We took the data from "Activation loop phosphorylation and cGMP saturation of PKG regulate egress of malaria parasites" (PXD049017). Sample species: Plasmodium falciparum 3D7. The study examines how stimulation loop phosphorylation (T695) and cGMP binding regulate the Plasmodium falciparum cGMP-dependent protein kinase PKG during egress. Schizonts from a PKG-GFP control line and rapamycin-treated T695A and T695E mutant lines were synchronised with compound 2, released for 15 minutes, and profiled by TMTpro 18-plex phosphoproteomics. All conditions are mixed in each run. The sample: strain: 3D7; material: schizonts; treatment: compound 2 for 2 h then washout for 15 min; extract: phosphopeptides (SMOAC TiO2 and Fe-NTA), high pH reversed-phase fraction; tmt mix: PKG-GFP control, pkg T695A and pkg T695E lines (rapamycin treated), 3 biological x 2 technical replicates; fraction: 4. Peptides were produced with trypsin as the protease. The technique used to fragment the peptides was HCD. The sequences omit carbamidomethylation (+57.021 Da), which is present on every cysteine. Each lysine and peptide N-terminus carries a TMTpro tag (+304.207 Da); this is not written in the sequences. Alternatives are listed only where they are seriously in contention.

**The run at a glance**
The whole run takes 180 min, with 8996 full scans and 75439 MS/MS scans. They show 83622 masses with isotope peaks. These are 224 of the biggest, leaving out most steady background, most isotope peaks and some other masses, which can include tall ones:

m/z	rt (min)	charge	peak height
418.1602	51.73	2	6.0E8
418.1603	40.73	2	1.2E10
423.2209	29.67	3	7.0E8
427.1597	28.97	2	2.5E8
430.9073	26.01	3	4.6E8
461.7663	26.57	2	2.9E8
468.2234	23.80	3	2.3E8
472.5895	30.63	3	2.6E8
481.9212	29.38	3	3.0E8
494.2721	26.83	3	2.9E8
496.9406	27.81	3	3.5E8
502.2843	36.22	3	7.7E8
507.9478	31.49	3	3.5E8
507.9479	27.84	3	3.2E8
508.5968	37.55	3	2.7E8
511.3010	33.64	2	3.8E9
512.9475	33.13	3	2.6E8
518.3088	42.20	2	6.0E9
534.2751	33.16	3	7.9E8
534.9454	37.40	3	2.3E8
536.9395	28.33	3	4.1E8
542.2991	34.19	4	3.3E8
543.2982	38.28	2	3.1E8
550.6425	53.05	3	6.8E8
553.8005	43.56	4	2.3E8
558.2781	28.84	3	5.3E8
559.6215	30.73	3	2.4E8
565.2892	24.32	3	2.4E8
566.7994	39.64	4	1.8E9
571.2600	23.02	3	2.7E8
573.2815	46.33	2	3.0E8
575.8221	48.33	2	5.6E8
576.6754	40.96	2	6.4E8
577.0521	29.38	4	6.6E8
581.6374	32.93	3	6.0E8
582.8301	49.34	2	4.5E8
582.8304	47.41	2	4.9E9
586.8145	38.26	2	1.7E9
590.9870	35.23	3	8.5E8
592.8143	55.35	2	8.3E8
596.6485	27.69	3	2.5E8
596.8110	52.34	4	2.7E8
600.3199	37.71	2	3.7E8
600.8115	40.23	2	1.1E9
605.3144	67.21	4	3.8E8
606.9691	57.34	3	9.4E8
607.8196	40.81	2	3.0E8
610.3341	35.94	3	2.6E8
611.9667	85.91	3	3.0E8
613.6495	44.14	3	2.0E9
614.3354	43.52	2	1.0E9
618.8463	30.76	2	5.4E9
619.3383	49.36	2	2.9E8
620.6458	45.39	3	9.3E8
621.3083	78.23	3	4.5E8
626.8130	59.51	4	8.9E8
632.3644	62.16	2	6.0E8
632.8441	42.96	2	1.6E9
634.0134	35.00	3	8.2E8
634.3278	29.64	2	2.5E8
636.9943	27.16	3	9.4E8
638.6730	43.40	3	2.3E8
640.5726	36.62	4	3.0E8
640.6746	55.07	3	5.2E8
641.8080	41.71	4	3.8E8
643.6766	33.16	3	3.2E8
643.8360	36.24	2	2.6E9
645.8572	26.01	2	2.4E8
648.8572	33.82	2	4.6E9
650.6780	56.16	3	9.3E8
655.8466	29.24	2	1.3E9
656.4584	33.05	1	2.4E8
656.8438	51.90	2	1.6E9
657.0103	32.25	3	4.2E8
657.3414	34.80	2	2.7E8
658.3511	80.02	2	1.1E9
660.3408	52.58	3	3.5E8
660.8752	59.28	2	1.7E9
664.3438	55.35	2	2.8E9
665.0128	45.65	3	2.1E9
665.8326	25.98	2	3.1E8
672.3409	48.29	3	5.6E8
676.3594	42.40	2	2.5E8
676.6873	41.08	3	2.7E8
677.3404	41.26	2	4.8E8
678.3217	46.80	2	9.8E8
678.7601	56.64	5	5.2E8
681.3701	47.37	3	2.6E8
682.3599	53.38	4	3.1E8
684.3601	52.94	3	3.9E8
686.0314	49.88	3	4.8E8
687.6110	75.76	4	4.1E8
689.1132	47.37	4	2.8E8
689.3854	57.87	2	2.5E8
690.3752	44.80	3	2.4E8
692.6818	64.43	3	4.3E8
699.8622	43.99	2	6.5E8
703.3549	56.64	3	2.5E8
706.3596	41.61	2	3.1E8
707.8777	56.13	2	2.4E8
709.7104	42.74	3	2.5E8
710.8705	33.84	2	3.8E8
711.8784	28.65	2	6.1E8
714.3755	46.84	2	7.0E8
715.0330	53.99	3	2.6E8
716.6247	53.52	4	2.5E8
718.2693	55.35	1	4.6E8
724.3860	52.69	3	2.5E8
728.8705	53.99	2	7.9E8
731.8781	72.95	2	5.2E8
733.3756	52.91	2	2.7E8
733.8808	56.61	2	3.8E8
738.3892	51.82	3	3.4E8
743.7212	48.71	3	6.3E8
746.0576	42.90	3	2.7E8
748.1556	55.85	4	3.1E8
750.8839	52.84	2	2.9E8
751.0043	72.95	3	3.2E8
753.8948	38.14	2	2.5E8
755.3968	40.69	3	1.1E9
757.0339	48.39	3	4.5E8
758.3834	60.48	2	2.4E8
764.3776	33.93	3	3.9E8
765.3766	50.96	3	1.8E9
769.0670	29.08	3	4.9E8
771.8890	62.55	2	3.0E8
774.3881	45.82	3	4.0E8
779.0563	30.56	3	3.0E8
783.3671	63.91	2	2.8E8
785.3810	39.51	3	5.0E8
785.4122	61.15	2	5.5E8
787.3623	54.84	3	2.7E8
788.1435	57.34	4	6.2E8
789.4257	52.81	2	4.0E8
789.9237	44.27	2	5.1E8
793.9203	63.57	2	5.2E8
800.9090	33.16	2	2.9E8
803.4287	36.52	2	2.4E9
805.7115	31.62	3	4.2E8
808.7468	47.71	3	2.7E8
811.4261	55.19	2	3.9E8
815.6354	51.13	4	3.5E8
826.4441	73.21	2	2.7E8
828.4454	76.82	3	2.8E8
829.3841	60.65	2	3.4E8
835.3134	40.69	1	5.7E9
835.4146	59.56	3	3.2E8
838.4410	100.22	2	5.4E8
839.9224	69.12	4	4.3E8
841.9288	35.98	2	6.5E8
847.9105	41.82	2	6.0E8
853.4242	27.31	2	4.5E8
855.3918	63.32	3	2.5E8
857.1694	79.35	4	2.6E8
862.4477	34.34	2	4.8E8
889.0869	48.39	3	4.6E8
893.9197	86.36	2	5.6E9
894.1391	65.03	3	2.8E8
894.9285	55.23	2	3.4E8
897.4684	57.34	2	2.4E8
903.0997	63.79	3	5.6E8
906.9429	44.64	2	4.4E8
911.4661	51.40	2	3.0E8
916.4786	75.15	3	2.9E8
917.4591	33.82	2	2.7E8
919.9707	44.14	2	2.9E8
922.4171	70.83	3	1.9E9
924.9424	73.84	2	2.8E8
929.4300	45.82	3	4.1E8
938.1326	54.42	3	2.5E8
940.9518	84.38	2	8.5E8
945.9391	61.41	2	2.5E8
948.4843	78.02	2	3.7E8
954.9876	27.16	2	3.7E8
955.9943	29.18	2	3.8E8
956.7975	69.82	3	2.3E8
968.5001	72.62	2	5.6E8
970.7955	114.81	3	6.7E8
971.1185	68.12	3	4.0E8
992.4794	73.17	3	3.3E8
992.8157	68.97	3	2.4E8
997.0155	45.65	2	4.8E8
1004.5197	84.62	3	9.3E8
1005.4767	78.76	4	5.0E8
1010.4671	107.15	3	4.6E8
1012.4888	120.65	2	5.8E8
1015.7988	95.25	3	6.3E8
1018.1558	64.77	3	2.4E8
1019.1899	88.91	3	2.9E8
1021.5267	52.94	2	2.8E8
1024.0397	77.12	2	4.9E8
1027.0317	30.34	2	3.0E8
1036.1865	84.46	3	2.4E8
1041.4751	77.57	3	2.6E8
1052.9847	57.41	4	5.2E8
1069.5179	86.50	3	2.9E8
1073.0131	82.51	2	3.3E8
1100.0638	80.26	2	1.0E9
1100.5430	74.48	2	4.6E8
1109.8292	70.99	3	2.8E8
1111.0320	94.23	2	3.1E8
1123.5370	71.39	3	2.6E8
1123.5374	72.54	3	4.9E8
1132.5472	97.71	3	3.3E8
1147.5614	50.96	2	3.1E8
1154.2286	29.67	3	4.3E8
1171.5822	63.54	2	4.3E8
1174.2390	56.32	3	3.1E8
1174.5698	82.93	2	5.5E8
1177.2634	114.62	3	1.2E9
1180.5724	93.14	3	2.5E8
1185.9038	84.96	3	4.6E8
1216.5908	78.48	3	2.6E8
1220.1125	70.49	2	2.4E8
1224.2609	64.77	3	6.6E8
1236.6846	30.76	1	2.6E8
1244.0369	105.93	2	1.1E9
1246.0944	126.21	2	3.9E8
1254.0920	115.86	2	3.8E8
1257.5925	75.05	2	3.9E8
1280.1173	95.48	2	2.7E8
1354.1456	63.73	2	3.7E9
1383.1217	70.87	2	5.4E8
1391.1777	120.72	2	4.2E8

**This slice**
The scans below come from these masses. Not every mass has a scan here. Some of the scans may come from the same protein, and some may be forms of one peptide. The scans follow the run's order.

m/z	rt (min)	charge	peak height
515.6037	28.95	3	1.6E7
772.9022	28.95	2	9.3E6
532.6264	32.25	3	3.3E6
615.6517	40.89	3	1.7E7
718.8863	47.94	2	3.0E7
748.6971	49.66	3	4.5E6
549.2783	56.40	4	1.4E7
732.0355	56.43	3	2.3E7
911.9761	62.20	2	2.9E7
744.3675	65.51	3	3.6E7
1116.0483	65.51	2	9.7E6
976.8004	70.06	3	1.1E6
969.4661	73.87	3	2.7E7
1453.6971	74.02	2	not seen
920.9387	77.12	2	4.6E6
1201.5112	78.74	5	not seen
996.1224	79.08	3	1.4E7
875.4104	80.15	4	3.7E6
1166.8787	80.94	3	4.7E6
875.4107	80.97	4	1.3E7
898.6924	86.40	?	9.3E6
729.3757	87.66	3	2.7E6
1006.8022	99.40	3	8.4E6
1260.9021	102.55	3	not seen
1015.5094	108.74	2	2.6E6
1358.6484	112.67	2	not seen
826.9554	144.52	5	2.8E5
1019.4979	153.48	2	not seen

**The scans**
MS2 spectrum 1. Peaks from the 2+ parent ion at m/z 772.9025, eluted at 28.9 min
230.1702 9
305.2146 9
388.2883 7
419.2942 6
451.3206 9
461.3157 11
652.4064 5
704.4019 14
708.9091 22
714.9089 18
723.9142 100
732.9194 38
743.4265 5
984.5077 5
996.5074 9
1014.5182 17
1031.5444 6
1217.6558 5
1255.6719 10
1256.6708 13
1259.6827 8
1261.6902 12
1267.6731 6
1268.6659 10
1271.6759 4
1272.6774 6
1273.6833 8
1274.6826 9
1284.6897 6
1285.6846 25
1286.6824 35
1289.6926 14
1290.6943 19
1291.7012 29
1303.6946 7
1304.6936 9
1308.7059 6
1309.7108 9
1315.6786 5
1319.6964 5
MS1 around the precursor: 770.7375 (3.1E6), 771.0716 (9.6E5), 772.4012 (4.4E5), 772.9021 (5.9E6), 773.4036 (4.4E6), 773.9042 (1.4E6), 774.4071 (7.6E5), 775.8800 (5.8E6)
What each peak is:
305.2146  cleaved tag
451.3206  y1
461.3157  b1
704.4019  b4-H3PO4
723.9142  precursor-H3PO4²⁺
743.4265  y3
996.5074  b6-H3PO4
Ranked matches:
1. RSSS[+79.9663]YEK	40%
2. RS[+79.9663]SSYEK	30%
3. RSS[+79.9663]SYEK	25%
Localization is not certain.
Source protein: Pre-mRNA-splicing factor 38B, putative (PF3D7_1407300, Q8IM21)

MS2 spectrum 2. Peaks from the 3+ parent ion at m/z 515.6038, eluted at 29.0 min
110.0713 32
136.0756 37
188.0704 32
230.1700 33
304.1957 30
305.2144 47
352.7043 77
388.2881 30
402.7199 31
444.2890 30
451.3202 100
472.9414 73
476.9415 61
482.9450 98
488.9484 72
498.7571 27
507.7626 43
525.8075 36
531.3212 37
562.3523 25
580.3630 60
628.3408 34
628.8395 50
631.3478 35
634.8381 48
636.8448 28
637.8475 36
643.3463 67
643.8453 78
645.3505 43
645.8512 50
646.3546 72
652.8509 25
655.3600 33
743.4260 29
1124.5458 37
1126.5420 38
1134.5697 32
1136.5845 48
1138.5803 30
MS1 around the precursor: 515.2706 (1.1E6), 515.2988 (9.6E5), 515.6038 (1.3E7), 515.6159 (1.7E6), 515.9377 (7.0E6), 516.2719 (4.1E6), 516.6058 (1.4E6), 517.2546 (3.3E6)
What each peak is:
136.0756  Imm-Y
305.2144  cleaved tag
352.7043  b4-H3PO4²⁺
451.3202  y1
482.9450  precursor-H3PO4³⁺
498.7571  b6-H3PO4²⁺
531.3212  b2-NH3
562.3523  y2-H2O
580.3630  y2
743.4260  y3
Ranked matches:
1. RSSS[+79.9663]YEK	65%
2. RSS[+79.9663]SYEK	25%
Localization is not certain.
Source protein: Pre-mRNA-splicing factor 38B, putative (PF3D7_1407300, Q8IM21)

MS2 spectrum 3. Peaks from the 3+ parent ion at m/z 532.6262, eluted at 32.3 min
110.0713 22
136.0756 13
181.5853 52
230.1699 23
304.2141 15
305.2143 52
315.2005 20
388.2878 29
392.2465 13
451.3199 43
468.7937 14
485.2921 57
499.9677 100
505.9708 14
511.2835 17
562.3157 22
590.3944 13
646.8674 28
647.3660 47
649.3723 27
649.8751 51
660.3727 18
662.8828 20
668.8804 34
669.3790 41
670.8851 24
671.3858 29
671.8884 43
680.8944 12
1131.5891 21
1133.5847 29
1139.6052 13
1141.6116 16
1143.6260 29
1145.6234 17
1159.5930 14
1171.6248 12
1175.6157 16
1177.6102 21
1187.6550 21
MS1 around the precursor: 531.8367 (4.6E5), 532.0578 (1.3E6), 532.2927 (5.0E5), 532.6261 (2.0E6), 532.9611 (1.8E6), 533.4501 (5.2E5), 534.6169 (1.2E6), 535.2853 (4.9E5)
What each peak is:
304.2141  y2²⁺
305.2143  cleaved tag
392.2465  b1
451.3199  y1
468.7937  y5²⁺
499.9677  precursor-H3PO4³⁺
562.3157  b3-H3PO4
590.3944  y2-NH3
Ranked matches:
1. STS[+79.9663]ISERK	60%
2. ST[+79.9663]SISERK	35%
Localization is not certain.
Source protein: Pre-mRNA-splicing factor 38B, putative (PF3D7_1407300, Q8IM21)

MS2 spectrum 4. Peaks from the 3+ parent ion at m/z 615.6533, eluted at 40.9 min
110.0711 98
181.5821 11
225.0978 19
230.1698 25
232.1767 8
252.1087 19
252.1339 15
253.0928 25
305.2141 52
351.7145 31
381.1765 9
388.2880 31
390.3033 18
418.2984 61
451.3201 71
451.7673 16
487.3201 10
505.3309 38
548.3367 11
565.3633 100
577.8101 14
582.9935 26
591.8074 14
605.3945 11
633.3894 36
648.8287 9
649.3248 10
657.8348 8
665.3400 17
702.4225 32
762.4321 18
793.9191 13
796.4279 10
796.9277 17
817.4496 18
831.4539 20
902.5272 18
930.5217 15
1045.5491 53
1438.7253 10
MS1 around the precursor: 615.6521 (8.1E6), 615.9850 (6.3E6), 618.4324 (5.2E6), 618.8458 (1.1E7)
What each peak is:
110.0711  Imm-H
225.0978  int DH-CO
252.1087  int HN
253.0928  int DH
305.2141  cleaved tag
351.7145  y3²⁺
390.3033  a1
418.2984  b1
451.3201  y1
487.3201  b2-H2O
505.3309  b2
548.3367  y2-NH3
565.3633  y2
582.9935  precursor-H3PO4³⁺
591.8074  b8-H3PO4²⁺
605.3945  a3
633.3894  b3
648.8287  b9-H3PO4²⁺
649.3248  b9-H3PO4²⁺+i
665.3400  y9-H3PO4²⁺
702.4225  y3
762.4321  b4
817.4496  y4
831.4539  b5-H3PO4
930.5217  b6-H3PO4
1045.5491  b7-H3PO4
Ranked matches:
1. LSQES[+79.9663]VDHNK	99%
Source protein: Actin-related protein, putative (PF3D7_0719300, Q8IBQ9)

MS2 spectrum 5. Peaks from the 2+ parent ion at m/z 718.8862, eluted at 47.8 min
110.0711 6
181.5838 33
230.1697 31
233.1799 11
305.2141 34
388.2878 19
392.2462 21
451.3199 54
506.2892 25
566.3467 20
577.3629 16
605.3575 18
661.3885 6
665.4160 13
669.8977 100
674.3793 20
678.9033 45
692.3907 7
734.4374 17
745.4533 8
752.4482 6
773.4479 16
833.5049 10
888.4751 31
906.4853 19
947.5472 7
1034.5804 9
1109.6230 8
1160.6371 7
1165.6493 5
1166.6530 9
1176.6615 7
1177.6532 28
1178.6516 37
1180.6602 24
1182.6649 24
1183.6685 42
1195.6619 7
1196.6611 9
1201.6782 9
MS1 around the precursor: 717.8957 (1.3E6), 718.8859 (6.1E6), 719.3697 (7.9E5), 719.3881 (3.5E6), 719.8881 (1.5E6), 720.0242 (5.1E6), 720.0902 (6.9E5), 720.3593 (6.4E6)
What each peak is:
305.2141  cleaved tag
392.2462  b1
451.3199  y1
506.2892  b2
566.3467  y2
577.3629  a3
605.3575  b3
665.4160  y3
669.8977  precursor-H3PO4²⁺
674.3793  b4-H3PO4
734.4374  y4-H3PO4
773.4479  b5-H3PO4
833.5049  y5-H3PO4
888.4751  b6-H3PO4
947.5472  y6-H3PO4
Ranked matches:
1. SNVS[+79.9663]VDK	99%
Source protein: Actin-related protein, putative (PF3D7_0719300, Q8IBQ9)

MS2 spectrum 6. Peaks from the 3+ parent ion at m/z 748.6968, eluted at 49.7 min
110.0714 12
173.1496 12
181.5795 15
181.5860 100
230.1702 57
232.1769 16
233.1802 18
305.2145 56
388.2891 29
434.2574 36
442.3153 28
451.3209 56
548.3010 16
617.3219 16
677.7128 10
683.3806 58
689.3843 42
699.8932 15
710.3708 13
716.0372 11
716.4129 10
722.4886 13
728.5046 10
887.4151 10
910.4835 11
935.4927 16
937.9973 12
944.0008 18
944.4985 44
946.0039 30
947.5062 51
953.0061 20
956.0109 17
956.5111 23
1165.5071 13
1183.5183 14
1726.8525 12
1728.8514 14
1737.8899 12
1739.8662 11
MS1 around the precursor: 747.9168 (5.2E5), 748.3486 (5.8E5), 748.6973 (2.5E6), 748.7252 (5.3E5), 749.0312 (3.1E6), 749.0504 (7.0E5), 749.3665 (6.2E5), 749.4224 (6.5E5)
What each peak is:
305.2145  cleaved tag
434.2574  b1
442.3153  y2²⁺
451.3209  y1
548.3010  b2
617.3219  b3-H3PO4
716.0372  precursor-H3PO4³⁺
716.4129  y7-H3PO4²⁺
Ranked matches:
1. ENS[+79.9663]SNS[+79.9663]YDKK	50%
2. ENS[+79.9663]S[+79.9663]NSYDKK	35%
3. ENS[+79.9663]SNSY[+79.9663]DKK	5%
Localization is not certain.
Source protein: Actin-related protein, putative (PF3D7_0719300, Q8IBQ9)

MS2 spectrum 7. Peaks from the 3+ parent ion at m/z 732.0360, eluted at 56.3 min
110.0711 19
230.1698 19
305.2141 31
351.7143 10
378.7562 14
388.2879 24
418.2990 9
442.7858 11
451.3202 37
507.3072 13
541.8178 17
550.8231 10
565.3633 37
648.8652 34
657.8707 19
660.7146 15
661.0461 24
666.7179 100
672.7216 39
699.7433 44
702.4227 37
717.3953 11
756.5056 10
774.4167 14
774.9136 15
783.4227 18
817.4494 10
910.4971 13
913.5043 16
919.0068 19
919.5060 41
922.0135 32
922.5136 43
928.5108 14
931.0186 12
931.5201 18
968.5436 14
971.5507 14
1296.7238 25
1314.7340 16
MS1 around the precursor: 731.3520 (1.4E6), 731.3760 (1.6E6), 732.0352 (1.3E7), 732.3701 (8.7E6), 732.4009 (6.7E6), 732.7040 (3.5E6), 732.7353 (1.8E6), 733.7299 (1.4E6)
Relative to scan 4, this peptide measures about 349.15 Da heavier. Recurring here: that scan's b1, y1, y2, y3, y3²⁺ and y4.
What each peak is:
110.0711  Imm-H
305.2141  cleaved tag
351.7143  y3²⁺
378.7562  b4-H3PO4²⁺
418.2990  b1
442.7858  b5-H3PO4²⁺
451.3202  y1
507.3072  b6-H3PO4²⁺
565.3633  y2
702.4227  y3
756.5056  b4-H3PO4
817.4494  y4
Ranked matches:
1. IRLS[+79.9663]QES[+79.9663]VDHNK	99%
Source protein: Actin-related protein, putative (PF3D7_0719300, Q8IBQ9)

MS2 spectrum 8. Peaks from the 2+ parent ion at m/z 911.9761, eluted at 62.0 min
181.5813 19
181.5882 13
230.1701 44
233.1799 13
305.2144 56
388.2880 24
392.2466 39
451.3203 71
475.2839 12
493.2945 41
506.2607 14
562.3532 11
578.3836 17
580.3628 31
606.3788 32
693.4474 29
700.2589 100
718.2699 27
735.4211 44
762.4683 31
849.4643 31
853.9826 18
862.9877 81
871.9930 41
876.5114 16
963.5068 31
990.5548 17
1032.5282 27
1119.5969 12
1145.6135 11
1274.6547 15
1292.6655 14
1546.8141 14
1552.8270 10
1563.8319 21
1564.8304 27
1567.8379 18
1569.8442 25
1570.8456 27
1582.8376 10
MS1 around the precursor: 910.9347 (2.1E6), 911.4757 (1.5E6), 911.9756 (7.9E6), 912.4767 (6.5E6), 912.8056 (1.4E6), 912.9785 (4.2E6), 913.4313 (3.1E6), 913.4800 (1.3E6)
What each peak is:
305.2144  cleaved tag
392.2466  b1
451.3203  y1
475.2839  b2-H2O
493.2945  b2
562.3532  y2-H2O
578.3836  a3
580.3628  y2
606.3788  b3
693.4474  y3
735.4211  b4
762.4683  y4-H3PO4
849.4643  b5
862.9877  precursor-H3PO4²⁺
876.5114  y5-H3PO4
963.5068  b6
990.5548  y6-H3PO4
1032.5282  b7-H3PO4
1119.5969  y7-H3PO4
1145.6135  b8-H3PO4
1274.6547  b9-H3PO4
Ranked matches:
1. STLENNS[+79.9663]LEK	99%
Source protein: Uncharacterized protein (PF3D7_1227700, Q8I5E1)

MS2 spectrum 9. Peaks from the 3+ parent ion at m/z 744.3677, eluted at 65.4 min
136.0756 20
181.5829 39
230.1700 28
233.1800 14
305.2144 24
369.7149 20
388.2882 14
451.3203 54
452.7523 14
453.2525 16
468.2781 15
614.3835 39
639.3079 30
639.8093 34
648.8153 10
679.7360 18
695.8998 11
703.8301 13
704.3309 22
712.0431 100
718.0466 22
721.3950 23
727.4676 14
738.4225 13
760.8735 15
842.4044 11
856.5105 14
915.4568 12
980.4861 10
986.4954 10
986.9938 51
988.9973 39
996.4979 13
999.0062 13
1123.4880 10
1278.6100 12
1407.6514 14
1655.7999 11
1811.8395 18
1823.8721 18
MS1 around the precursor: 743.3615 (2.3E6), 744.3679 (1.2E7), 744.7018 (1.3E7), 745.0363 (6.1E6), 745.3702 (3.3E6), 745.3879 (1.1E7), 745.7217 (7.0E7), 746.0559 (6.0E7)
What each peak is:
136.0756  Imm-Y
305.2144  cleaved tag
369.7149  b3²⁺
451.3203  y1
452.7523  b5-H3PO4²⁺
468.2781  b1
614.3835  y2
639.3079  b8-H3PO4²⁺
639.8093  b8-H3PO4²⁺+i
703.8301  b9-H3PO4²⁺
721.3950  b3-NH3
727.4676  y3
738.4225  b3
856.5105  y4
Ranked matches:
1. YNRPS[+79.9663]EEDELYK	98%
Source protein: Pre-mRNA-splicing factor 38B, putative (PF3D7_1407300, Q8IM21)

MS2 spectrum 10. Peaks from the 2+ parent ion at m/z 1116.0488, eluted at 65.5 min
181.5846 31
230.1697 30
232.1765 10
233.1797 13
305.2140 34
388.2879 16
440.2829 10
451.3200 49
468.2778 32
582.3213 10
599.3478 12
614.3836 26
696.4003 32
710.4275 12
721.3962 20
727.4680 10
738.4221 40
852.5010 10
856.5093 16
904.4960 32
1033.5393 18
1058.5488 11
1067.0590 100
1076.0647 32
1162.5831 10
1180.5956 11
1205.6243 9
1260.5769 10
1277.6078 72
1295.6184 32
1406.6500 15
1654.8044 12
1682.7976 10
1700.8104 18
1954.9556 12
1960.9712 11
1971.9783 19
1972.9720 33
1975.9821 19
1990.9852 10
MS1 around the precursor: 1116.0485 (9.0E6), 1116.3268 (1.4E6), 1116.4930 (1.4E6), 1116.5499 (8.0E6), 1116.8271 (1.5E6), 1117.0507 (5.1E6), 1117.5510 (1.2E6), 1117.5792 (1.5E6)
The same neutral mass as scan 9, in a different charge state and at about the same time. Shared peaks include that scan's b1, b3, y1, y2, y3 and y4.
What each peak is:
305.2140  cleaved tag
440.2829  a1
451.3200  y1
468.2778  b1
582.3213  b2
614.3836  y2
710.4275  a3
721.3962  b3-NH3
727.4680  y3
738.4221  b3
856.5093  y4
904.4960  b5-H3PO4
1033.5393  b6-H3PO4
1067.0590  precursor-H3PO4²⁺
1162.5831  b7-H3PO4
1277.6078  b8-H3PO4
1406.6500  b9-H3PO4
1682.7976  b11-H3PO4
Ranked matches:
1. YNRPS[+79.9663]EEDELYK	99%
Source protein: Pre-mRNA-splicing factor 38B, putative (PF3D7_1407300, Q8IM21)

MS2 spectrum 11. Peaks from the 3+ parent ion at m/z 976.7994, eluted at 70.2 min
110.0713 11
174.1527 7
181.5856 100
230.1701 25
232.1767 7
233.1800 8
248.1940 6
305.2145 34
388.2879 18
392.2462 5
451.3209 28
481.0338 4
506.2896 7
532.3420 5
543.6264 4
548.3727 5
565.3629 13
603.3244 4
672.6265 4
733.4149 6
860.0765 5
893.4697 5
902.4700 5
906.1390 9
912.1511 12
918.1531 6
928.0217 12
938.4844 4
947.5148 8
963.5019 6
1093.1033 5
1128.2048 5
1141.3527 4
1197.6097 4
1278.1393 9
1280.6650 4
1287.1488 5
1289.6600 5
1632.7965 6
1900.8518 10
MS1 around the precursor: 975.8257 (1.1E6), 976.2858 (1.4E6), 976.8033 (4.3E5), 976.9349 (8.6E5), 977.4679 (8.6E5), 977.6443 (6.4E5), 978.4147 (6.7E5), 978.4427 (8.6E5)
What each peak is:
305.2145  cleaved tag
392.2462  b1
451.3209  y1
506.2896  b2
565.3629  y2
733.4149  b4
947.5148  b6
Ranked matches:
1. SNINVDKS[+79.9663]YT[+79.9663]NDEDNK	40%
2. SNINVDKS[+79.9663]Y[+79.9663]TNDEDNK	25%
3. SNINVDKSY[+79.9663]T[+79.9663]NDEDNK	20%
Localization is not certain.
Source protein: Actin-related protein, putative (PF3D7_0719300, Q8IBQ9)

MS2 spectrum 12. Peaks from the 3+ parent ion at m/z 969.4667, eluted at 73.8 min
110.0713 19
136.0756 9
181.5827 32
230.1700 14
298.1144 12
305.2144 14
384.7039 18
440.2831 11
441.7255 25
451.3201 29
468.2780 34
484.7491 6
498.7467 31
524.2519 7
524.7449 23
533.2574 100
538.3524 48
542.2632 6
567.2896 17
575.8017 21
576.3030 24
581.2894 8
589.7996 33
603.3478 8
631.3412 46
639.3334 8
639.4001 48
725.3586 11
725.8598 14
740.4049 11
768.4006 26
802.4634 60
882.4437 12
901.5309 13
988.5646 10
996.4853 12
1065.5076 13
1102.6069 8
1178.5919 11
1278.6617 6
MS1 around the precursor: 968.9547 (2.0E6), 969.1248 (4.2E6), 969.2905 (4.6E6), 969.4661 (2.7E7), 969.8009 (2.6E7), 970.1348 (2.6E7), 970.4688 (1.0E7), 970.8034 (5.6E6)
What each peak is:
110.0713  Imm-H
136.0756  Imm-Y
305.2144  cleaved tag
384.7039  b3²⁺
440.2831  a1
441.7255  b4²⁺
451.3201  y1
468.2780  b1
498.7467  b5²⁺
533.2574  b6-H3PO4²⁺
538.3524  y2
589.7996  b7-H3PO4²⁺
603.3478  a2
631.3412  b2
639.3334  b8-H3PO4²⁺
639.4001  y3
725.3586  b10-H3PO4²⁺
725.8598  b10-H3PO4²⁺+i
740.4049  a3
768.4006  b3
802.4634  y4
882.4437  b4
901.5309  y5
988.5646  y6
996.4853  b5
1065.5076  b6-H3PO4
1102.6069  y7
1178.5919  b7-H3PO4
Ranked matches:
1. YYHNNS[+79.9663]IVGDQENSVYTSK	99%
Source protein: Uncharacterized protein (PF3D7_1227700, Q8I5E1)

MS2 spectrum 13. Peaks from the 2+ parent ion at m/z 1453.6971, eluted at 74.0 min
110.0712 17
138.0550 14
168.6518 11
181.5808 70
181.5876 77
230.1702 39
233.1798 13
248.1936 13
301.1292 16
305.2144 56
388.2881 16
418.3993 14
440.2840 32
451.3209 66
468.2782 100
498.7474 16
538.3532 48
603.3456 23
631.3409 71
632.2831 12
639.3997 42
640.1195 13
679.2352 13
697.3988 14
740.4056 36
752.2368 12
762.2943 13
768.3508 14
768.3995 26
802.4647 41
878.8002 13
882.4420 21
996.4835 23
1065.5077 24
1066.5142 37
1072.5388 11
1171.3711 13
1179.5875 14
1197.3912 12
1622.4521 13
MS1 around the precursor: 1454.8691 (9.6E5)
The same neutral mass as scan 12, at another charge and at about the same time. Recurring here: scan 12's b2, b3, b4, b5, y1, y2, y3 and y4.
What each peak is:
110.0712  Imm-H
301.1292  int YH
305.2144  cleaved tag
440.2840  a1
451.3209  y1
468.2782  b1
538.3532  y2
603.3456  a2
631.3409  b2
639.3997  y3
740.4056  a3
768.3995  b3
802.4647  y4
882.4420  b4
996.4835  b5
1065.5077  b6-H3PO4
Ranked matches:
1. YYHNNS[+79.9663]IVGDQENSVYTSK	60%
2. YYHNNSIVGDQENS[+79.9663]VYTSK	35%
Localization is not certain.
Source protein: Uncharacterized protein (PF3D7_1227700, Q8I5E1)

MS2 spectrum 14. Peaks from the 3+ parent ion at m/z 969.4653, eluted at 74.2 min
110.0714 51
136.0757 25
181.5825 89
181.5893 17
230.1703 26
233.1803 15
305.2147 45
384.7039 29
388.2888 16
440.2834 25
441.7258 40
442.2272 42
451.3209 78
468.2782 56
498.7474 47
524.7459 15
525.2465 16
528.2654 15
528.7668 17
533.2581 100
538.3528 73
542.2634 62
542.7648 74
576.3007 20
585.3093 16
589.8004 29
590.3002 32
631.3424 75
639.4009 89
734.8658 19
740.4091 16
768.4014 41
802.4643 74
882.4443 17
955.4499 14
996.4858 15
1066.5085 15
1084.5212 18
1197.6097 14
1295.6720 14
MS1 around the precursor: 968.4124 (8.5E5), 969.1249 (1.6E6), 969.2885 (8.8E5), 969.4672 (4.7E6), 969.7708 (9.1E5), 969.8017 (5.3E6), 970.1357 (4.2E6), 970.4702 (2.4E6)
Same precursor as scan 12 and at about the same time. A modification may sit on another residue here, which would move the fragments between the two sites. Recurring here: that scan's b4, b4²⁺, b5, b5²⁺, y1, y2, y3 and y4.
What each peak is:
110.0714  Imm-H
136.0757  Imm-Y
305.2147  cleaved tag
384.7039  b3²⁺
440.2834  a1
441.7258  b4²⁺
442.2272  b4²⁺+i
451.3209  y1
468.2782  b1
498.7474  b5²⁺
533.2581  b6-H2O²⁺
538.3528  y2
542.2634  b6²⁺
542.7648  b6²⁺+i
589.8004  b7-H2O²⁺
590.3002  b7-H2O²⁺+i
631.3424  b2
639.4009  y3
740.4091  a3
768.4014  b3
802.4643  y4
882.4443  b4
996.4858  b5
1295.6720  b8
Ranked matches:
1. YYHNNSIVGDQENS[+79.9663]VYTSK	70%
2. YYHNNS[+79.9663]IVGDQENSVYTSK	30%
Localization is not certain.
Source protein: Uncharacterized protein (PF3D7_1227700, Q8I5E1)

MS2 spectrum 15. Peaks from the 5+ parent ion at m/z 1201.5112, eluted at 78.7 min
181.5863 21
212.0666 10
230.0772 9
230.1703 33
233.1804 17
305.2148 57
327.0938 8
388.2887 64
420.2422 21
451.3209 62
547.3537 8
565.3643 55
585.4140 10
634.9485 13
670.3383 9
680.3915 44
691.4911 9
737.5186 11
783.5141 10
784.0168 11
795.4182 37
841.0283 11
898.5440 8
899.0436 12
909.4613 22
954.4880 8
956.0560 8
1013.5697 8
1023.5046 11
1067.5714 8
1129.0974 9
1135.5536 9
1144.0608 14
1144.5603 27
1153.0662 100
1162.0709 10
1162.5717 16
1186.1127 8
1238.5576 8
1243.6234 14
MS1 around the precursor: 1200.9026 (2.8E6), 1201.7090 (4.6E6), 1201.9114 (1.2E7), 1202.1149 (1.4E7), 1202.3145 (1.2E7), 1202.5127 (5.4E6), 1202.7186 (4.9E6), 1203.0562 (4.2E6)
What each peak is: no assignments
Ranked matches: none found

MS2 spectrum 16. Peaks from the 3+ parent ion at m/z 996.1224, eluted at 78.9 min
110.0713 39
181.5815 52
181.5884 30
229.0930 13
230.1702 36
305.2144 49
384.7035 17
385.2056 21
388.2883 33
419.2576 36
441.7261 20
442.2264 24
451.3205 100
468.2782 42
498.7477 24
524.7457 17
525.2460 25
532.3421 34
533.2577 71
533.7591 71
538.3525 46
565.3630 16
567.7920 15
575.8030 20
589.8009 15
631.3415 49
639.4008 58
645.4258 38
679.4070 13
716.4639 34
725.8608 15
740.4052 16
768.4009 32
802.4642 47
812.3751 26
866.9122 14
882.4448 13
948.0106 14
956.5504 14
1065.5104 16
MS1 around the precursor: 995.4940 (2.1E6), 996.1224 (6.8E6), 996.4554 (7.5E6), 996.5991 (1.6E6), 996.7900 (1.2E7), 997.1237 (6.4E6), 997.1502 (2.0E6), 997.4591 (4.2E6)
Against scan 12, the neutral mass is about 79.97 Da heavier. Shared peaks include scan 12's b3²⁺, b4, b4²⁺, b5²⁺, y1, y2, y3 and y4.
What each peak is:
110.0713  Imm-H
229.0930  int NN
305.2144  cleaved tag
384.7035  b3²⁺
385.2056  int IVGD
441.7261  b4²⁺
451.3205  y1
468.2782  b1
498.7477  b5²⁺
533.2577  b6-H3PO4²⁺
533.7591  b6-H3PO4²⁺+i
538.3525  y2
589.8009  b7-H3PO4²⁺
631.3415  b2
639.4008  y3
740.4052  a3
768.4009  b3
802.4642  y4
882.4448  b4
1065.5104  b6-H3PO4
Ranked matches:
1. YYHNNS[+79.9663]IVGDQENS[+79.9663]VYTSK	99%
Source protein: Uncharacterized protein (PF3D7_1227700, Q8I5E1)

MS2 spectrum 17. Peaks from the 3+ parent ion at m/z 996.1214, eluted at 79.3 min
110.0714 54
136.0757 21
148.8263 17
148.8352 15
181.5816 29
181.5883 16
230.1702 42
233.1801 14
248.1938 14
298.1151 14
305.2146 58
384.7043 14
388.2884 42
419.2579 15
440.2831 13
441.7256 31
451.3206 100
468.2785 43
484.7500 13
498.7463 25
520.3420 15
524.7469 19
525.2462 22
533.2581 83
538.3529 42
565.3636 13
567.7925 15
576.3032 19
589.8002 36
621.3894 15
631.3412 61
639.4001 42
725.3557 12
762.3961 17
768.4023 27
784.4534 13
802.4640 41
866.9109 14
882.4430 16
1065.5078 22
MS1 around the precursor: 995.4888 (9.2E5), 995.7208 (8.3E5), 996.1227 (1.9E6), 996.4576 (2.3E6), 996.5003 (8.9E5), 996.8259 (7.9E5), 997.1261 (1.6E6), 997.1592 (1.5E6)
Same precursor as scan 16 and at about the same time. Shared peaks include that scan's b3²⁺, b4, b4²⁺, b5²⁺, y1, y2, y3 and y4.
What each peak is:
110.0714  Imm-H
136.0757  Imm-Y
305.2146  cleaved tag
384.7043  b3²⁺
440.2831  a1
441.7256  b4²⁺
451.3206  y1
468.2785  b1
498.7463  b5²⁺
520.3420  y2-H2O
533.2581  b6-H3PO4²⁺
538.3529  y2
589.8002  b7-H3PO4²⁺
621.3894  y3-H2O
631.3412  b2
639.4001  y3
725.3557  b10-H3PO4²⁺
768.4023  b3
784.4534  y4-H2O
802.4640  y4
882.4430  b4
1065.5078  b6-H3PO4
Ranked matches:
1. YYHNNS[+79.9663]IVGDQENS[+79.9663]VYTSK	99%
Source protein: Uncharacterized protein (PF3D7_1227700, Q8I5E1)

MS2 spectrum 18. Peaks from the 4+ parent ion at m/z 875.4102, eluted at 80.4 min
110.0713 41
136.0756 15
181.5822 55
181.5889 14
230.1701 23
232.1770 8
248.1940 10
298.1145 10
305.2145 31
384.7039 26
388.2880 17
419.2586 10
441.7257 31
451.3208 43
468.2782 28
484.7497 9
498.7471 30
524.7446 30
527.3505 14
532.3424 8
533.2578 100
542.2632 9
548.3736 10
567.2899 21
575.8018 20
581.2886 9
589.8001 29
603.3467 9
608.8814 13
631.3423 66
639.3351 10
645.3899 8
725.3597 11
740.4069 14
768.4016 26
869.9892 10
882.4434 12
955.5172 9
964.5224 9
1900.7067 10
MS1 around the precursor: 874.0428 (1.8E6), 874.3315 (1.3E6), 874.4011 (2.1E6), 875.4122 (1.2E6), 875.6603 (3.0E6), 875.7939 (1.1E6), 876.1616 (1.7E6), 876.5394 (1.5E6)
What each peak is:
110.0713  Imm-H
136.0756  Imm-Y
305.2145  cleaved tag
384.7039  b3²⁺
441.7257  b4²⁺
451.3208  y1
468.2782  b1
498.7471  b5²⁺
527.3505  y4-H3PO4²⁺
533.2578  b6-H3PO4²⁺
589.8001  b7-H3PO4²⁺
603.3467  a2
608.8814  y5-H3PO4²⁺
631.3423  b2
639.3351  b8-H3PO4²⁺
725.3597  b10-H3PO4²⁺
740.4069  a3
768.4016  b3
882.4434  b4
Ranked matches:
1. YYHNNS[+79.9663]IVGDQENS[+79.9663]VYTS[+79.9663]KK	50%
2. YYHNNS[+79.9663]IVGDQENS[+79.9663]VYT[+79.9663]SKK	45%
Localization is not certain.
Source protein: Uncharacterized protein (PF3D7_1227700, Q8I5E1)

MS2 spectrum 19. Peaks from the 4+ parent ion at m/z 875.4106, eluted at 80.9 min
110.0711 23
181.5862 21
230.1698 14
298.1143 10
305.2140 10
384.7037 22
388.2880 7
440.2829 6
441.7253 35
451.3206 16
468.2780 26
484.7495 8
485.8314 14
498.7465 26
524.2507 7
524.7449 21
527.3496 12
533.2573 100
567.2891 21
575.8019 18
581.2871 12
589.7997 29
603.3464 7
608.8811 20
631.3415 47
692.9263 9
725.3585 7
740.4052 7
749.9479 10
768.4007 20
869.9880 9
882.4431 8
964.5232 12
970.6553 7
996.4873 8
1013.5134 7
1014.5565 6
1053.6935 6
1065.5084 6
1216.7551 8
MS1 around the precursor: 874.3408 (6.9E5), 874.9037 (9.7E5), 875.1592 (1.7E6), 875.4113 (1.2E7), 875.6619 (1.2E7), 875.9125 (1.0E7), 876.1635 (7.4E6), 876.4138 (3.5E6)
Against scan 16, the neutral mass is about 512.27 Da heavier. Recurring here: scan 16's b1, b2, b3, b3²⁺, b4, b4²⁺, b5²⁺ and y1.
What each peak is:
110.0711  Imm-H
305.2140  cleaved tag
384.7037  b3²⁺
440.2829  a1
441.7253  b4²⁺
451.3206  y1
468.2780  b1
485.8314  y3²⁺
498.7465  b5²⁺
527.3496  y4-H3PO4²⁺
533.2573  b6-H3PO4²⁺
589.7997  b7-H3PO4²⁺
603.3464  a2
608.8811  y5-H3PO4²⁺
631.3415  b2
725.3585  b10-H3PO4²⁺
740.4052  a3
768.4007  b3
882.4431  b4
970.6553  y3
996.4873  b5
1013.5134  y12-H3PO4²⁺
1053.6935  y4-H3PO4
1065.5084  b6-H3PO4
1216.7551  y5-H3PO4
Ranked matches:
1. YYHNNS[+79.9663]IVGDQENS[+79.9663]VYT[+79.9663]SKK	98%
Source protein: Uncharacterized protein (PF3D7_1227700, Q8I5E1)

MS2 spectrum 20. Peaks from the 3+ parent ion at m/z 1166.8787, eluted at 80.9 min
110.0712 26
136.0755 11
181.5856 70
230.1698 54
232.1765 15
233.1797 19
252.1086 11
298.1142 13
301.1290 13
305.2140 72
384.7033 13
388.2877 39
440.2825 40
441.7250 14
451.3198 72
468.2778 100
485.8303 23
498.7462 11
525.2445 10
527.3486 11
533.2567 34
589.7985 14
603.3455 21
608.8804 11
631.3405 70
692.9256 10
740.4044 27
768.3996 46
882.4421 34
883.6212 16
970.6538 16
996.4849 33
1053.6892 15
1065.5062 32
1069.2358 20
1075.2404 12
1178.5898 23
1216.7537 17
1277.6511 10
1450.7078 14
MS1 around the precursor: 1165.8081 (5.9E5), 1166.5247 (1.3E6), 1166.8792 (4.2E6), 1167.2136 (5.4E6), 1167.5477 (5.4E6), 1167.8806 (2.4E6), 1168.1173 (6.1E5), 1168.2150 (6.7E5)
Same neutral mass as scan 19, at another charge and at about the same time. The peaks in common include scan 19's b3²⁺, b4, b4²⁺, b5, b5²⁺, y1, y3 and y3²⁺.
What each peak is:
110.0712  Imm-H
136.0755  Imm-Y
252.1086  int HN
301.1290  int YH
305.2140  cleaved tag
384.7033  b3²⁺
440.2825  a1
441.7250  b4²⁺
451.3198  y1
468.2778  b1
485.8303  y3²⁺
498.7462  b5²⁺
527.3486  y4-H3PO4²⁺
533.2567  b6-H3PO4²⁺
589.7985  b7-H3PO4²⁺
603.3455  a2
608.8804  y5-H3PO4²⁺
631.3405  b2
740.4044  a3
768.3996  b3
882.4421  b4
883.6212  y2
970.6538  y3
996.4849  b5
1053.6892  y4-H3PO4
1065.5062  b6-H3PO4
1178.5898  b7-H3PO4
1216.7537  y5-H3PO4
1277.6511  b8-H3PO4
Ranked matches:
1. YYHNNS[+79.9663]IVGDQENS[+79.9663]VYT[+79.9663]SKK	90%
2. YYHNNS[+79.9663]IVGDQENS[+79.9663]VYTS[+79.9663]KK	5%
Localization is not certain.
Source protein: Uncharacterized protein (PF3D7_1227700, Q8I5E1)

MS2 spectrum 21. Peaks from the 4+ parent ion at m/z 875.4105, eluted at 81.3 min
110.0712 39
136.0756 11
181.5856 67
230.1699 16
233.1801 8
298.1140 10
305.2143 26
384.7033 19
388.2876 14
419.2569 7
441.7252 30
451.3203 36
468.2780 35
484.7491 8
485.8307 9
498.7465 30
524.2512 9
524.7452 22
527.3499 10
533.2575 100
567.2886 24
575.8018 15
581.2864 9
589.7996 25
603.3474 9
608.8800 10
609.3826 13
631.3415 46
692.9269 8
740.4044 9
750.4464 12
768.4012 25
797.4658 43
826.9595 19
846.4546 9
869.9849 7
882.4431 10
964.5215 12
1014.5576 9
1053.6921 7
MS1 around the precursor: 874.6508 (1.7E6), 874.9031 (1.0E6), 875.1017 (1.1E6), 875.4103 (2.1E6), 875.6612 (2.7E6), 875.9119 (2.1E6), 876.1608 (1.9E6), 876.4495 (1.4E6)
The same precursor as scan 19 and at about the same time. The peaks in common include scan 19's b2, b3, b3²⁺, b4, b4²⁺, b5²⁺, y1 and y3²⁺.
What each peak is:
110.0712  Imm-H
136.0756  Imm-Y
305.2143  cleaved tag
384.7033  b3²⁺
441.7252  b4²⁺
451.3203  y1
468.2780  b1
485.8307  y3²⁺
498.7465  b5²⁺
527.3499  y4-H3PO4²⁺
533.2575  b6-H3PO4²⁺
589.7996  b7-H3PO4²⁺
603.3474  a2
608.8800  y5-H3PO4²⁺
609.3826  y5-H3PO4²⁺+i
631.3415  b2
740.4044  a3
768.4012  b3
882.4431  b4
1053.6921  y4-H3PO4
Ranked matches:
1. YYHNNS[+79.9663]IVGDQENS[+79.9663]VYT[+79.9663]SKK	65%
2. YYHNNS[+79.9663]IVGDQENS[+79.9663]VYTS[+79.9663]KK	25%
Localization is not certain.
Source protein: Uncharacterized protein (PF3D7_1227700, Q8I5E1)

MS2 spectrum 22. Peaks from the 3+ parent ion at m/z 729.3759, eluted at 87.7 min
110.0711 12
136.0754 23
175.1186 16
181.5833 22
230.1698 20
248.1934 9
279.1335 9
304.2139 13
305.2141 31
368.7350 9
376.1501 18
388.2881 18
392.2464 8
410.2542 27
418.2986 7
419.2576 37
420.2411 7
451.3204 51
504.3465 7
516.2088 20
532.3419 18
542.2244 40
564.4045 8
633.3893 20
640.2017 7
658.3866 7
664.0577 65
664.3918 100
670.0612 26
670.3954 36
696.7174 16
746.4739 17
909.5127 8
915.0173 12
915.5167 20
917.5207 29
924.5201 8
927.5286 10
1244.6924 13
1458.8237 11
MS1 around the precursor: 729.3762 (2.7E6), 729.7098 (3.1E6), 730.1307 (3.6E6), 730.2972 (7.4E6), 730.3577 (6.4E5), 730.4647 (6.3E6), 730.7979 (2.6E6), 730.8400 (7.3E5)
What each peak is:
175.1186  y1
304.2139  y2²⁺
305.2141  cleaved tag
368.7350  y3²⁺
410.2542  y4-H3PO4²⁺
419.2576  b1
504.3465  a2
532.3419  b2
633.3893  b3
696.7174  precursor-H3PO4³⁺
746.4739  b4
Ranked matches:
1. NITIGS[+79.9663]LADT[+79.9663]EKR	99%
Source protein: Uncharacterized protein (PF3D7_1227700, Q8I5E1)

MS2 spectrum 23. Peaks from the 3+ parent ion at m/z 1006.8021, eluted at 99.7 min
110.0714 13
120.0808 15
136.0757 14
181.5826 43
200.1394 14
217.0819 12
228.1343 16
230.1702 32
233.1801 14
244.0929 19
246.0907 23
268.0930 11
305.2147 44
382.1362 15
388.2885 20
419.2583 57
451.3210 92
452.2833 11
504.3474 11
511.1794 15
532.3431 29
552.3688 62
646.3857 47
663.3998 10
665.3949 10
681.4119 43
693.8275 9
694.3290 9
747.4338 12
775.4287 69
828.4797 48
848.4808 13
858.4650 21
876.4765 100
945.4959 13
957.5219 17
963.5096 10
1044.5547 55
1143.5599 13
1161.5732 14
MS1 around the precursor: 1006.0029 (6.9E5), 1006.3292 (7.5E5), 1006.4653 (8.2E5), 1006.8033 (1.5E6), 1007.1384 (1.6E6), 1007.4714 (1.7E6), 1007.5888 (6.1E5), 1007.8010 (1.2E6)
What each peak is:
120.0808  Imm-F
200.1394  int IN-CO
217.0819  int SE
228.1343  int IN
244.0929  int NE
246.0907  int NM
305.2147  cleaved tag
419.2583  b1
451.3210  y1
504.3474  a2
532.3431  b2
552.3688  y2
646.3857  b3
663.3998  y3-H2O
681.4119  y3
747.4338  a4
775.4287  b4
828.4797  y4
848.4808  a5
858.4650  b5-H2O
876.4765  b5
945.4959  b6-H2O
957.5219  y5
963.5096  b6
1044.5547  y6
1161.5732  b8-H3PO4
Ranked matches:
1. NINETSS[+79.9663]ENENMNISEFETK	90%
2. NINETS[+79.9663]SENENMNISEFETK	5%
Localization is not certain.
Source protein: Kelch domain-containing protein, putative (PF3D7_1125800, Q8IIA6)

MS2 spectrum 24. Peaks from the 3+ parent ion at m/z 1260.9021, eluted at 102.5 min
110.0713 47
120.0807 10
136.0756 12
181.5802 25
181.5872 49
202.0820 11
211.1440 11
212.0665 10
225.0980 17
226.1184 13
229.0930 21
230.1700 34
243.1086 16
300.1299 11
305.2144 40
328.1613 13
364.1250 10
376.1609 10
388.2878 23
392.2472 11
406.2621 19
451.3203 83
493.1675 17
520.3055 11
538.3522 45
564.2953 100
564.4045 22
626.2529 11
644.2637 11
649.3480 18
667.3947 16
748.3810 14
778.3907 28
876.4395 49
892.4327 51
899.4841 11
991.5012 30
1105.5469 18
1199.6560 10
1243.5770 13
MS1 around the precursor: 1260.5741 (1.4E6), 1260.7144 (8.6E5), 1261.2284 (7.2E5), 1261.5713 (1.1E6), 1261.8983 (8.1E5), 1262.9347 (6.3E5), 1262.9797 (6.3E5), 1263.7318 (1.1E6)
What each peak is:
120.0807  Imm-F
136.0756  Imm-Y
305.2144  cleaved tag
328.1613  int NVN
376.1609  int NNF
406.2621  b1
451.3203  y1
520.3055  b2
538.3522  y2
649.3480  b3
667.3947  y3
778.3907  b4
892.4327  b5
899.4841  y5-H3PO4
991.5012  b6
1105.5469  b7
1243.5770  y8-H3PO4
Ranked matches:
1. TNEENVNSMNSVNNVNNFIDDNS[+79.9663]YESK with an M+1 precursor	35%
2. TNEENVNSMN[+0.9840]SVNNVNNFIDDNS[+79.9663]YESK	10%
3. TNEENVNSMNSVN[+0.9840]NVNNFIDDNS[+79.9663]YESK	10%
4. TNEENVNSMNSVNNVN[+0.9840]NFIDDNS[+79.9663]YESK	10%
A deamidated peptide is hard to tell from a heavier isotope of the unmodified one.
Source protein: Actin-related protein, putative (PF3D7_0719300, Q8IBQ9), if the peptide is right

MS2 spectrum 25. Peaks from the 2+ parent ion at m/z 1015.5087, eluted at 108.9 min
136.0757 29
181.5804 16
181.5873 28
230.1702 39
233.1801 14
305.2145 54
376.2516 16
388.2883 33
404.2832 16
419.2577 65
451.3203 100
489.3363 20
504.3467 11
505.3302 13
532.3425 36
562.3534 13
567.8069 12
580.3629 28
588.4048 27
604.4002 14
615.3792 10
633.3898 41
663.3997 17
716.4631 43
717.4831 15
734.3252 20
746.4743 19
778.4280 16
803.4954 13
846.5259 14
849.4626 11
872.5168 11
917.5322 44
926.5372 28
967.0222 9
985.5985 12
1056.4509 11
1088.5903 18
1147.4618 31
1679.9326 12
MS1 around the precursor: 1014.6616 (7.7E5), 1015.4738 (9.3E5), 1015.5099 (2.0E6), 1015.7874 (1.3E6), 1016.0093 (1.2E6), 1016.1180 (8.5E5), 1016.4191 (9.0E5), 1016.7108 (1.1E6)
Compared with scan 22, the neutral mass is about 156.10 Da lighter. Shared peaks include scan 22's b1, b2, b3 and b4.
What each peak is:
305.2145  cleaved tag
419.2577  b1
451.3203  y1
504.3467  a2
532.3425  b2
562.3534  y2-H2O
580.3629  y2
615.3792  b3-H2O
633.3898  b3
663.3997  y3-H3PO4
746.4743  b4
778.4280  y4-H3PO4
803.4954  b5
849.4626  y5-H3PO4
872.5168  b6-H3PO4
985.5985  b7-H3PO4
Ranked matches:
1. NITIGS[+79.9663]LADT[+79.9663]EK	99%
Source protein: Uncharacterized protein (PF3D7_1227700, Q8I5E1)

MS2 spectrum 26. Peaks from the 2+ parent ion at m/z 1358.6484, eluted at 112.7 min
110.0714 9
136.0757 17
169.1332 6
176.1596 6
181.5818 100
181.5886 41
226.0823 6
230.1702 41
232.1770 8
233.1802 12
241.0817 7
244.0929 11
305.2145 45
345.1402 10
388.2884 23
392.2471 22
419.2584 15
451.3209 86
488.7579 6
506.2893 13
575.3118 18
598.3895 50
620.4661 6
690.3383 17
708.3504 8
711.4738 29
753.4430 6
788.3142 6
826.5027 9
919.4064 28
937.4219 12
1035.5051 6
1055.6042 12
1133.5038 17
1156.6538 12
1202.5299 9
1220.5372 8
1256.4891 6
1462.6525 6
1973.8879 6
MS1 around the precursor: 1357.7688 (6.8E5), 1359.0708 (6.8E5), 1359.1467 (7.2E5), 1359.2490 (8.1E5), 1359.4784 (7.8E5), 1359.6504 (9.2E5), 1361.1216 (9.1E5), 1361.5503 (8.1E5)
What each peak is:
244.0929  int QD
305.2145  cleaved tag
345.1402  int TQD
392.2471  b1
451.3209  y1
506.2893  b2
575.3118  b3-H3PO4
598.3895  y2
690.3383  b4-H3PO4
711.4738  y3
788.3142  b4
826.5027  y4
919.4064  b6-H3PO4
1055.6042  y6
1133.5038  b8-H3PO4
1156.6538  y7
1220.5372  b9-H3PO4
1462.6525  b11-H3PO4
Ranked matches:
1. SNS[+79.9663]DNDVDSLETTQDIFK	85%
2. SNSDNDVDS[+79.9663]LETTQDIFK	15%
Localization is not certain.
Source protein: Putative rRNA methyltransferase (PF3D7_1354300, Q8IDF8)

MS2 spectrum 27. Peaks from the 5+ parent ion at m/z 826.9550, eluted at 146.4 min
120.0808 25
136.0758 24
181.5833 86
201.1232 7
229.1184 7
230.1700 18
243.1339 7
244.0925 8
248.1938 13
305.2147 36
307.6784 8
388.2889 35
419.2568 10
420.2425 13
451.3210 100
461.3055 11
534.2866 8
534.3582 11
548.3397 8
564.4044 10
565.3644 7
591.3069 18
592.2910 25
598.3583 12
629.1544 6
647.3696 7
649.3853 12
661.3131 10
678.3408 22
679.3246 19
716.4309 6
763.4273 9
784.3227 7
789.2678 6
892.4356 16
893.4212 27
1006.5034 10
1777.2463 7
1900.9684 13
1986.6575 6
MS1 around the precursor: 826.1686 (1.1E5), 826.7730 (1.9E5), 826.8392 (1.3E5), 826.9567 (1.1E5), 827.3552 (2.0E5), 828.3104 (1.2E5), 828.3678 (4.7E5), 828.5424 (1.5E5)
What each peak is: no assignments
Ranked matches: no confident match

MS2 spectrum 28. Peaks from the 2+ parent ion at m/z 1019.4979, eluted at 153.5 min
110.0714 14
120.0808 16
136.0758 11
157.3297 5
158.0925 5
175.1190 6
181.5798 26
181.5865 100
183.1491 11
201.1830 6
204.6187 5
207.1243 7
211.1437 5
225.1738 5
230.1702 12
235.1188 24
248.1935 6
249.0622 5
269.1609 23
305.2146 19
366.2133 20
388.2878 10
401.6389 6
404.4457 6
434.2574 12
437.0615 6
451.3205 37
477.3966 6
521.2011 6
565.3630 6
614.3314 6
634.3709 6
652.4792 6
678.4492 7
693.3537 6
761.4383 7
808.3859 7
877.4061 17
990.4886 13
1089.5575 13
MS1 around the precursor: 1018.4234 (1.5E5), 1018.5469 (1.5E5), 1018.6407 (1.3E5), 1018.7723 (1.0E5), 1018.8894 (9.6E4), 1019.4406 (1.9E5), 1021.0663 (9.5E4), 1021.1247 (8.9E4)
What each peak is: no assignments
Ranked matches: not identified

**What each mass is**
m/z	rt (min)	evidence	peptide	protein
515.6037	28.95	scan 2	RSSS[+79.9663]YEK (site uncertain)	Pre-mRNA-splicing factor 38B, putative (Q8IM21)
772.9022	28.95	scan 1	RSSS[+79.9663]YEK (site uncertain)	Pre-mRNA-splicing factor 38B, putative (Q8IM21)
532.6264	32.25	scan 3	STS[+79.9663]ISERK (site uncertain)	Pre-mRNA-splicing factor 38B, putative (Q8IM21)
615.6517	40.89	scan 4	LSQES[+79.9663]VDHNK	Actin-related protein, putative (Q8IBQ9)
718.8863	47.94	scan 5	SNVS[+79.9663]VDK	Actin-related protein, putative (Q8IBQ9)
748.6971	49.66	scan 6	ENS[+79.9663]SNS[+79.9663]YDKK (site uncertain)	Actin-related protein, putative (Q8IBQ9)
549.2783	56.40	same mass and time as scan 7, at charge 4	IRLS[+79.9663]QES[+79.9663]VDHNK	Actin-related protein, putative (Q8IBQ9)
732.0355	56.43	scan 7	IRLS[+79.9663]QES[+79.9663]VDHNK	Actin-related protein, putative (Q8IBQ9)
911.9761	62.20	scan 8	STLENNS[+79.9663]LEK	Uncharacterized protein (Q8I5E1)
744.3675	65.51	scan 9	YNRPS[+79.9663]EEDELYK	Pre-mRNA-splicing factor 38B, putative (Q8IM21)
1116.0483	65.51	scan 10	YNRPS[+79.9663]EEDELYK	Pre-mRNA-splicing factor 38B, putative (Q8IM21)
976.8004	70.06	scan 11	SNINVDKS[+79.9663]YT[+79.9663]NDEDNK (site uncertain)	Actin-related protein, putative (Q8IBQ9)
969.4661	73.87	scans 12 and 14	YYHNNS[+79.9663]IVGDQENSVYTSK	Uncharacterized protein (Q8I5E1)
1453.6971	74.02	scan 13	YYHNNS[+79.9663]IVGDQENSVYTSK (site uncertain)	Uncharacterized protein (Q8I5E1)
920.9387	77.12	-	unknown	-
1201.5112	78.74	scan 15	unknown	-
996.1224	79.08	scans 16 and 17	YYHNNS[+79.9663]IVGDQENS[+79.9663]VYTSK	Uncharacterized protein (Q8I5E1)
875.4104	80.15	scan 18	YYHNNS[+79.9663]IVGDQENS[+79.9663]VYTS[+79.9663]KK (site uncertain)	Uncharacterized protein (Q8I5E1)
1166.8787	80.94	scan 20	YYHNNS[+79.9663]IVGDQENS[+79.9663]VYT[+79.9663]SKK (site uncertain)	Uncharacterized protein (Q8I5E1)
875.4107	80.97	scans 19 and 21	YYHNNS[+79.9663]IVGDQENS[+79.9663]VYT[+79.9663]SKK	Uncharacterized protein (Q8I5E1)
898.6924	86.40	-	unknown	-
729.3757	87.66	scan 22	NITIGS[+79.9663]LADT[+79.9663]EKR	Uncharacterized protein (Q8I5E1)
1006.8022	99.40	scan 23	NINETSS[+79.9663]ENENMNISEFETK (site uncertain)	Kelch domain-containing protein, putative (Q8IIA6)
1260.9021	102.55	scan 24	TNEENVNSMNSVNNVNNFIDDNS[+79.9663]YESK with an M+1 precursor (only a guess)	Actin-related protein, putative (Q8IBQ9), if the peptide is right
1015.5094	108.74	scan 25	NITIGS[+79.9663]LADT[+79.9663]EK	Uncharacterized protein (Q8I5E1)
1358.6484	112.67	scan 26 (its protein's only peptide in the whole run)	SNS[+79.9663]DNDVDSLETTQDIFK (site uncertain)	Putative rRNA methyltransferase (Q8IDF8) (rests on one peptide)
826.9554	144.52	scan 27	unknown	-
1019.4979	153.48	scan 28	unknown	-

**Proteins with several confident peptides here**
- Scans 1, 2, 3, 9 and 10: 3 peptides of Pre-mRNA-splicing factor 38B, putative (PF3D7_1407300, Q8IM21). These scans cover residues 430-437, 491-497 and 539-550 of its 690 residues.
- Scans 4, 5, 6, 7 and 11: 5 peptides of Actin-related protein, putative (PF3D7_0719300, Q8IBQ9). These scans cover residues 256-267, 652-661, 717-723 and 730-745 of its 1032 residues. Scan 24 may belong here too.
- Scans 8, 12, 13, 14, 16, 17, 18, 19, 20, 21, 22 and 25: 5 peptides of Uncharacterized protein (PF3D7_1227700, Q8I5E1). These scans cover residues 586-595, 652-671 and 676-688 of its 771 residues.